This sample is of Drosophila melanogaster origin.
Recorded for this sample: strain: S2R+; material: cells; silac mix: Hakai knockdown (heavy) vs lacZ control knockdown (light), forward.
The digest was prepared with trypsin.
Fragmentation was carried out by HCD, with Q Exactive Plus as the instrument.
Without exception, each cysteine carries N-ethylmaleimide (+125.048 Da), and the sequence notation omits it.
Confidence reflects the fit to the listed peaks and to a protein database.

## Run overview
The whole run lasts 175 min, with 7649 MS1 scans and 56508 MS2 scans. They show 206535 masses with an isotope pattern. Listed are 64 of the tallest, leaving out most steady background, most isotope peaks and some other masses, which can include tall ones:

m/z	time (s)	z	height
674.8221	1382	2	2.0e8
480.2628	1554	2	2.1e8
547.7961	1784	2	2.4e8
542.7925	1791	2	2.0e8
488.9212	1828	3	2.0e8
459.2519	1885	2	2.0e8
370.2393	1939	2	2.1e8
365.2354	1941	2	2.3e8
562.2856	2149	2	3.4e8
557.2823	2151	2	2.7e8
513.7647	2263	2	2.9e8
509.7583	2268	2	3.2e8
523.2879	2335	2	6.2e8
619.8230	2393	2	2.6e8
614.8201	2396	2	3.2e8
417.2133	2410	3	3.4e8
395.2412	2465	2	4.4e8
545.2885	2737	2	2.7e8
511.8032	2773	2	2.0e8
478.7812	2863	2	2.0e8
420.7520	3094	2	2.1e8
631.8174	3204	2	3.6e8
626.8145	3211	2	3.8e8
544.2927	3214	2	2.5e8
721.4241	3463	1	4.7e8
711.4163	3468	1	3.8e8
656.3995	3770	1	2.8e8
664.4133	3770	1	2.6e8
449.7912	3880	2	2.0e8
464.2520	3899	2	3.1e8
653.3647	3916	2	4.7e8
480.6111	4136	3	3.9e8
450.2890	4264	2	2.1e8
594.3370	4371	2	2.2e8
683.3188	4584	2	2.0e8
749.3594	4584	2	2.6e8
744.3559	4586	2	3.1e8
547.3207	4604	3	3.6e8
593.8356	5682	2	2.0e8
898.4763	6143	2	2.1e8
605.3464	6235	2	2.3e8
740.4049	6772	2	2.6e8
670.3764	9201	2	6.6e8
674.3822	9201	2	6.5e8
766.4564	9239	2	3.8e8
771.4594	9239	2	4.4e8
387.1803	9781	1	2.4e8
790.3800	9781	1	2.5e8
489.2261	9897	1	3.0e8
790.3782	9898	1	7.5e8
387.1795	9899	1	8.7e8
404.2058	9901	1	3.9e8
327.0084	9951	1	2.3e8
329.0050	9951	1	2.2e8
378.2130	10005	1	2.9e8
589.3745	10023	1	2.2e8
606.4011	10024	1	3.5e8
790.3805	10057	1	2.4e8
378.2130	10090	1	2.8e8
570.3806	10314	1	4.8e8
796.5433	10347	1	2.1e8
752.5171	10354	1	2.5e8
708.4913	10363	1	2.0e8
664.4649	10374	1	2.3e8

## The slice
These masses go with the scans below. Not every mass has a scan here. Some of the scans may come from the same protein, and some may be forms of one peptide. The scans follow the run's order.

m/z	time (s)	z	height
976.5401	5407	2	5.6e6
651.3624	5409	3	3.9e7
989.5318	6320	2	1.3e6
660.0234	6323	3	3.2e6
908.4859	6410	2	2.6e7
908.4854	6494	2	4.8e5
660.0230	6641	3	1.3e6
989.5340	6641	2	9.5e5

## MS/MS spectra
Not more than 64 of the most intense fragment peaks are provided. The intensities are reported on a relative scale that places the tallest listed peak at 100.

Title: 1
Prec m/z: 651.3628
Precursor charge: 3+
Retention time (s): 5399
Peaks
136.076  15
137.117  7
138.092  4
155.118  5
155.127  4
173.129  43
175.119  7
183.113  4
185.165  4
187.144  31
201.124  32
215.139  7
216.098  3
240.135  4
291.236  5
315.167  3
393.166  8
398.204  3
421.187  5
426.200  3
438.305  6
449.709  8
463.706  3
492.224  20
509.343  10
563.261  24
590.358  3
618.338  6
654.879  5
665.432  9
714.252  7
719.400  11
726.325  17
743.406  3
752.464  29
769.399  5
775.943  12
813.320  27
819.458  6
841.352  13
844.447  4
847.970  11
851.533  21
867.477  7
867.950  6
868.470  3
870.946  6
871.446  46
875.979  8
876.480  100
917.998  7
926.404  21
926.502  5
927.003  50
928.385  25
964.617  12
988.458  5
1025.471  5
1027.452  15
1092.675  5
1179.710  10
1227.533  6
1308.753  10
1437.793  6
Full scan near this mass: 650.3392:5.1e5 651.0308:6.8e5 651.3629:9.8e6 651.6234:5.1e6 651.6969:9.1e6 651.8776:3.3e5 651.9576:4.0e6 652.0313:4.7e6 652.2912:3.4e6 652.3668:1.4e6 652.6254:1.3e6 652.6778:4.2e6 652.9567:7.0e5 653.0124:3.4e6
ID: VTGGSLEESQLVSGVAFK[Label:13C(6)15N(2)]K[Label:13C(6)15N(2)]
ID confidence: 99%
Other contenders: n/a
Annotated peaks:
y1	155.127
y2	291.236
y3	438.305
y4	509.343
y6	665.432
y7	752.464
y8	851.533
y9	964.617
y10	1092.675
y11	1179.710
y11(2+)	590.358
y12	1308.753
y12(2+)	654.879
y13	1437.793
y13(2+)	719.400
y14(2+)	775.943
y15(2+)	819.458
y16(2+)	847.970
y17(2+)	876.480
y18(2+)	927.003
y18(3+)	618.338
b2	201.124
b4	315.167
b10	988.458
y1-18	137.117
y17-18(2+)	867.477
y18-18(2+)	917.998
b2-18	183.113
b3-18	240.135
a2	173.129
internal SQ	216.098

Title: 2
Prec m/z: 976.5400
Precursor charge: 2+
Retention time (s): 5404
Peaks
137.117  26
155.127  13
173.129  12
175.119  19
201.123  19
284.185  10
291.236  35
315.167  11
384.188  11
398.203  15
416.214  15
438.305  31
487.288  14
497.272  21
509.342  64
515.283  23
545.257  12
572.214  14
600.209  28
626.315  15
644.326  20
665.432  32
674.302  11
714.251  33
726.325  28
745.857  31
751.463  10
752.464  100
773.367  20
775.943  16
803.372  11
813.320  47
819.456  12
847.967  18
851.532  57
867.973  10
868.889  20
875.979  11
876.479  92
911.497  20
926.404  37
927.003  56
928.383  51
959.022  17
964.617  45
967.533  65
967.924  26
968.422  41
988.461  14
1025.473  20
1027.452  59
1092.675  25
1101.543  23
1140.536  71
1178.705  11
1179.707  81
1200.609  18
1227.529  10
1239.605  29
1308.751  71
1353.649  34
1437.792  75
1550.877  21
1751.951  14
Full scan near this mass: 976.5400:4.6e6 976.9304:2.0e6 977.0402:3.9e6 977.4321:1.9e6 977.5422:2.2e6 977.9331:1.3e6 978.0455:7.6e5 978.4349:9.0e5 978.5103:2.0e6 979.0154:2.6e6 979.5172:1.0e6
The same neutral mass as scan 1, in a different charge state and at about the same time. The peaks in common include that scan's y11, y12, y13, y14(2+), y15(2+), y16(2+), y17(2+) and y18(2+).
ID: VTGGSLEESQLVSGVAFK[Label:13C(6)15N(2)]K[Label:13C(6)15N(2)]
ID confidence: 99%
Other contenders: n/a
Annotated peaks:
y1	155.127
y2	291.236
y3	438.305
y4	509.342
y6	665.432
y7	752.464
y8	851.532
y9	964.617
y10	1092.675
y11	1179.707
y12	1308.751
y13	1437.792
y14	1550.877
y14(2+)	775.943
y15(2+)	819.456
y16(2+)	847.967
y17	1751.951
y17(2+)	876.479
y18(2+)	927.003
b2	201.123
b4	315.167
b6	515.283
b7	644.326
b8	773.367
b10	988.461
b11	1101.543
b12	1200.609
y1-18	137.117
y17-17(2+)	867.973
b5-18	384.188
b6-18	497.272
b7-18	626.315
a2	173.129
a6	487.288
parent-18(2+)	967.533
internal FK[Label:13C(6)15N(2)]	284.185

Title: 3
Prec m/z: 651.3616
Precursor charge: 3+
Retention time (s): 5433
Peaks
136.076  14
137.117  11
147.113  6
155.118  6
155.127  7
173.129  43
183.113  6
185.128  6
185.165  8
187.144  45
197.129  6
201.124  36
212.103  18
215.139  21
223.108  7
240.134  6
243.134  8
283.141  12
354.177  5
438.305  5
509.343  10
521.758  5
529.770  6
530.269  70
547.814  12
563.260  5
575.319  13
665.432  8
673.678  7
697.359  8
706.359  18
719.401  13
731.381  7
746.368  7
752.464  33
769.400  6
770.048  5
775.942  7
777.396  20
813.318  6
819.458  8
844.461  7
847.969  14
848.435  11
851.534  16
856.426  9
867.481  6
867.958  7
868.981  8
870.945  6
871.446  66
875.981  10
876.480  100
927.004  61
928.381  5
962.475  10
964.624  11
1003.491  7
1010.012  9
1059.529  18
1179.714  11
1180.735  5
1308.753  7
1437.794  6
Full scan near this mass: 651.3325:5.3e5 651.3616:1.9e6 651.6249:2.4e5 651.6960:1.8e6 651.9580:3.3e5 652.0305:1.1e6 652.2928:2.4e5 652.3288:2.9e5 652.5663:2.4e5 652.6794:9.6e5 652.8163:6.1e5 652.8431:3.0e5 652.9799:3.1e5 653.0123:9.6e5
Same neutral mass as scan 2, in a different charge state and at about the same time. Shared peaks include that scan's y11, y12, y13, y14(2+), y15(2+), y16(2+), y17(2+) and y18(2+).
ID: VTGGSLEESQLVSGVAFK[Label:13C(6)15N(2)]K[Label:13C(6)15N(2)]
ID confidence: 99%
Other contenders: n/a
Annotated peaks:
y1	155.127
y3	438.305
y4	509.343
y6	665.432
y7	752.464
y8	851.534
y9	964.624
y11	1179.714
y12	1308.753
y13	1437.794
y13(2+)	719.401
y14(2+)	775.942
y15(2+)	819.458
y16(2+)	847.969
y17(2+)	876.480
y18(2+)	927.004
b2	201.124
y1-18	137.117
y17-18(2+)	867.481
b2-18	183.113
b3-18	240.134
a2	173.129
internal LE-28	215.139
internal LE	243.134

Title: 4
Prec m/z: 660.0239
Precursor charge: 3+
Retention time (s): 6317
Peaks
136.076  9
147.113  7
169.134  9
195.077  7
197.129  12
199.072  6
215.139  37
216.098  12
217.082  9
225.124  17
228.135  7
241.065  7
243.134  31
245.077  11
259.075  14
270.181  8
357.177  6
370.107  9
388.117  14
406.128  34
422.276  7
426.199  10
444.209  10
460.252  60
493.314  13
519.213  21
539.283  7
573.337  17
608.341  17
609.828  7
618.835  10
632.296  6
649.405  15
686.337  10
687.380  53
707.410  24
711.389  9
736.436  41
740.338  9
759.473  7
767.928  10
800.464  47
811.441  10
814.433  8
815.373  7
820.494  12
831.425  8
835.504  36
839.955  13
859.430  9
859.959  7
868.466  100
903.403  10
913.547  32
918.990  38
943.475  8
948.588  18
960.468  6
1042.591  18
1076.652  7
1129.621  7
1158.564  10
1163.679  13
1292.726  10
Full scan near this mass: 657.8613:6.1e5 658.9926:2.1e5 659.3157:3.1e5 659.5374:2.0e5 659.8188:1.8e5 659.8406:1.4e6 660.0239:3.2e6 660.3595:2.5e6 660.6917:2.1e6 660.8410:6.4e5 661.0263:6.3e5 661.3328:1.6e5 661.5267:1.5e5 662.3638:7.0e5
ID: [Acetyl]-VTGGSLEESQLVSGVAFKK
ID confidence: 85%
Other contenders: n/a
Annotated peaks:
y1	147.113
y3	422.276
y4	493.314
y6	649.405
y7	736.436
y8	835.504
y9	948.588
y10	1076.652
y11	1163.679
y12	1292.726
y13(2+)	711.389
y14(2+)	767.928
y15(2+)	811.441
y16(2+)	839.955
y17(2+)	868.466
y18(2+)	918.990
b2	243.134
b4	357.177
b5	444.209
b7	686.337
b8	815.373
y11-18(2+)	573.337
y17-17(2+)	859.959
b2-18	225.124
b5-18	426.199
b6-18	539.283
a2	215.139
internal ES-18	199.072
internal SQ	216.098
internal ES	217.082
internal GVA	228.135

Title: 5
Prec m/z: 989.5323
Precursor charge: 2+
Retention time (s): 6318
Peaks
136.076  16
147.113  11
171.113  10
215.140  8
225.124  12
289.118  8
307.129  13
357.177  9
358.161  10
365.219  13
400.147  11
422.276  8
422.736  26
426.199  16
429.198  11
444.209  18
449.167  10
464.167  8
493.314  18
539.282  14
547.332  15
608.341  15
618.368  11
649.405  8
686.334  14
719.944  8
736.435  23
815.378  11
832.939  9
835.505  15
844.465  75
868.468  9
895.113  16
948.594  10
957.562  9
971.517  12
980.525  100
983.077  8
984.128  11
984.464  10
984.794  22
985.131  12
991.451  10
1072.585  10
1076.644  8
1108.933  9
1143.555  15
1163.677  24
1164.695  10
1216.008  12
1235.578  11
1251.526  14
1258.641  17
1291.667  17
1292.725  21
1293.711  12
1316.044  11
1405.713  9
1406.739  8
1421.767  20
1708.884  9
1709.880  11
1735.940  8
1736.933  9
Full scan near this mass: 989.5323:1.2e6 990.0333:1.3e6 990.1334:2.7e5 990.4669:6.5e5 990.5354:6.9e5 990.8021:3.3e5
Same neutral mass as scan 4, in a different charge state and at about the same time. Recurring here: that scan's y6, y7, y8, y9, y10, y11, y12 and y17(2+).
ID: [Acetyl]-VTGGSLEESQLVSGVAFKK
ID confidence: 90%
Other contenders: n/a
Annotated peaks:
y1	147.113
y3	422.276
y4	493.314
y6	649.405
y7	736.435
y8	835.505
y9	948.594
y10	1076.644
y11	1163.677
y12	1292.725
y13	1421.767
y17	1735.940
y17(2+)	868.468
b4	357.177
b5	444.209
b7	686.334
b8	815.378
b11	1143.555
b2-18	225.124
b5-18	426.199
b6-18	539.282
a2	215.140
parent-18(2+)	980.525
internal VA	171.113
y17 isotope	1736.933

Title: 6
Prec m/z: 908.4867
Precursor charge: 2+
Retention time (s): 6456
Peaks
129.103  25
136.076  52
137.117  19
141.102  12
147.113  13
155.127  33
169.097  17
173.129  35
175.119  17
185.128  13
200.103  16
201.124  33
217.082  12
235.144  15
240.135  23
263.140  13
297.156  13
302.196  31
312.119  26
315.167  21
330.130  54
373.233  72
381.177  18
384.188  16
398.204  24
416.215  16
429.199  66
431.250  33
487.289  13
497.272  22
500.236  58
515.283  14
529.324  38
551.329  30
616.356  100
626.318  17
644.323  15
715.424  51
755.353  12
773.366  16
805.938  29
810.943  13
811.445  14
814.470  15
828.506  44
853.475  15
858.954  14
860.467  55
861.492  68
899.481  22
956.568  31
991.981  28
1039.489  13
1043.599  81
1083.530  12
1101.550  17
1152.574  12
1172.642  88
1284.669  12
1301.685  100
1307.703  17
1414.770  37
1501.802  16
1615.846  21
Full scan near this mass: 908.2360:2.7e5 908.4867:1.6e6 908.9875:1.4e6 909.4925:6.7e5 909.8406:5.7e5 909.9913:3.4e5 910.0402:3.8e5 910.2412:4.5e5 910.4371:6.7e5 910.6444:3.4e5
Relative to scan 3, this peptide measures about 136.10 Da lighter. Shared peaks include that scan's b2 and y1. Shifted by that mass: scan 3's y3 to 302.196 (y2 here), y4 to 373.233 (y3 here), y6 to 529.324 (y5 here), y7 to 616.356 (y6 here), y8 to 715.424 (y7 here).
ID: VTGGSLEESQLVSGVAFK[Label:13C(6)15N(2)]
ID confidence: 99%
Other contenders: n/a
Annotated peaks:
y1	155.127
y2	302.196
y3	373.233
y5	529.324
y6	616.356
y7	715.424
y8	828.506
y9	956.568
y10	1043.599
y11	1172.642
y12	1301.685
y13	1414.770
y14	1501.802
y16	1615.846
y17(2+)	858.954
b2	201.124
b4	315.167
b6	515.283
b7	644.323
b8	773.366
b11	1101.550
y1-18	137.117
y12-17	1284.669
b3-18	240.135
b4-18	297.156
b5-18	384.188
b6-18	497.272
b7-18	626.318
b8-18	755.353
b11-18	1083.530
a2	173.129
a6	487.289
parent-18(2+)	899.481
internal ES	217.082

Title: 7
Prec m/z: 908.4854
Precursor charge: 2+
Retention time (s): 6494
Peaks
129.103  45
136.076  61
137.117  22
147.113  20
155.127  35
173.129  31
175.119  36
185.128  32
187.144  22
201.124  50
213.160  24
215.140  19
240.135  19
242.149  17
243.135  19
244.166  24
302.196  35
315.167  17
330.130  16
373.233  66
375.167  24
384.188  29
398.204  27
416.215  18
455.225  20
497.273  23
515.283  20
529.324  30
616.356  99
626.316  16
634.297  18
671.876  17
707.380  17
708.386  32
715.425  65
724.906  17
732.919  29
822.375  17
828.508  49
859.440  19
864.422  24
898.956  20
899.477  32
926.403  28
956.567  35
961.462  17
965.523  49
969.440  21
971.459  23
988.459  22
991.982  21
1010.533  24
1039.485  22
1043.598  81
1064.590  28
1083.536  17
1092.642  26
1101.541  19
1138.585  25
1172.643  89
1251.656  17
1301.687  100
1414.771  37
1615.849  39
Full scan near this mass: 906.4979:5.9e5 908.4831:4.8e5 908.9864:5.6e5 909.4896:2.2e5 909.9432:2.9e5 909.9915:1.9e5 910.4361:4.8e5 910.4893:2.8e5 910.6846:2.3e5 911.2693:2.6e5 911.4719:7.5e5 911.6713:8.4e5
The same precursor as scan 6. The peaks in common include that scan's y7, y8, y9, y10, y11, y12, y13 and y16.
ID: VTGGSLEESQLVSGVAFK[Label:13C(6)15N(2)]
ID confidence: 99%
Other contenders: n/a
Annotated peaks:
y1	155.127
y2	302.196
y3	373.233
y5	529.324
y6	616.356
y7	715.425
y8	828.508
y9	956.567
y10	1043.598
y11	1172.643
y12	1301.687
y13	1414.771
y16	1615.849
b2	201.124
b4	315.167
b6	515.283
b10	988.459
b11	1101.541
y1-18	137.117
b3-18	240.135
b5-18	384.188
b6-18	497.273
b7-18	626.316
b11-18	1083.536
a2	173.129
parent-18(2+)	899.477
internal LV	213.160
internal LE-28	215.140
internal QL	242.149
internal LE	243.135

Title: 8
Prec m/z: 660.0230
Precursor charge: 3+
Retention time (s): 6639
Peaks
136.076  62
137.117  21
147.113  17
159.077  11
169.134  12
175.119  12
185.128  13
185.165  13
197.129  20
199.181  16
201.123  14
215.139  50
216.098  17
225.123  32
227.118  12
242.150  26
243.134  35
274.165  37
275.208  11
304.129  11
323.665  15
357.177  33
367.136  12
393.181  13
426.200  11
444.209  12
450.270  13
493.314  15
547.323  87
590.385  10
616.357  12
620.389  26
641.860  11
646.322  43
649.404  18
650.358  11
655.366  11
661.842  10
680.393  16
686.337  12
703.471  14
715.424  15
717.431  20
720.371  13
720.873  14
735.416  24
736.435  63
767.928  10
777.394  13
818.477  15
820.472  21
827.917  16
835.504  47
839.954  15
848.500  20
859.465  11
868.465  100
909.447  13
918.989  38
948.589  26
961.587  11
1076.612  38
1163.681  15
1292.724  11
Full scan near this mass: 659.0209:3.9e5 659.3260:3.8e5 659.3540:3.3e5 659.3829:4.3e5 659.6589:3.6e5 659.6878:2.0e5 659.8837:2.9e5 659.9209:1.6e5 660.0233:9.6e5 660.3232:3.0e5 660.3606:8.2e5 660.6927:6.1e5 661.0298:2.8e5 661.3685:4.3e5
Same precursor as scan 4, but 5 min later. Recurring here: that scan's y8, y9, y11, y12, y14(2+), y16(2+), y17(2+) and y18(2+).
ID: [Acetyl]-VTGGSLEESQLVSGVAFKK
ID confidence: 90%
Other contenders: n/a
Annotated peaks:
y1	147.113
y2	275.208
y4	493.314
y6	649.404
y7	736.435
y8	835.504
y9	948.589
y11	1163.681
y12	1292.724
y14(2+)	767.928
y16(2+)	839.954
y17(2+)	868.465
y18(2+)	918.989
b2	243.134
b4	357.177
b5	444.209
b7	686.337
y8-17	818.477
y17-18(2+)	859.465
b2-18	225.123
b5-18	426.200
a2	215.139
internal TG	159.077
internal SL	201.123
internal SQ	216.098
internal QL	242.150

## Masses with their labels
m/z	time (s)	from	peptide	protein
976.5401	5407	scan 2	VTGGSLEESQLVSGVAFK[Label:13C(6)15N(2)]K[Label:13C(6)15N(2)]	CCT7
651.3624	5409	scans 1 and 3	VTGGSLEESQLVSGVAFK[Label:13C(6)15N(2)]K[Label:13C(6)15N(2)]	CCT7
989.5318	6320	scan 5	[Acetyl]-VTGGSLEESQLVSGVAFKK	CCT7
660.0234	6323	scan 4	[Acetyl]-VTGGSLEESQLVSGVAFKK	CCT7
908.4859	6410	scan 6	VTGGSLEESQLVSGVAFK[Label:13C(6)15N(2)]	CCT7
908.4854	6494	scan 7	VTGGSLEESQLVSGVAFK[Label:13C(6)15N(2)]	CCT7
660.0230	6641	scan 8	[Acetyl]-VTGGSLEESQLVSGVAFKK	CCT7
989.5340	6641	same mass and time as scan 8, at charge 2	[Acetyl]-VTGGSLEESQLVSGVAFKK	CCT7

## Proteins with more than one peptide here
- Scans 1, 2, 3, 4, 5, 6, 7 and 8: 2 peptides of T-complex protein 1 subunit eta (CCT7, Q9VHL2). These scans cover residues 199-217 of its 544 residues.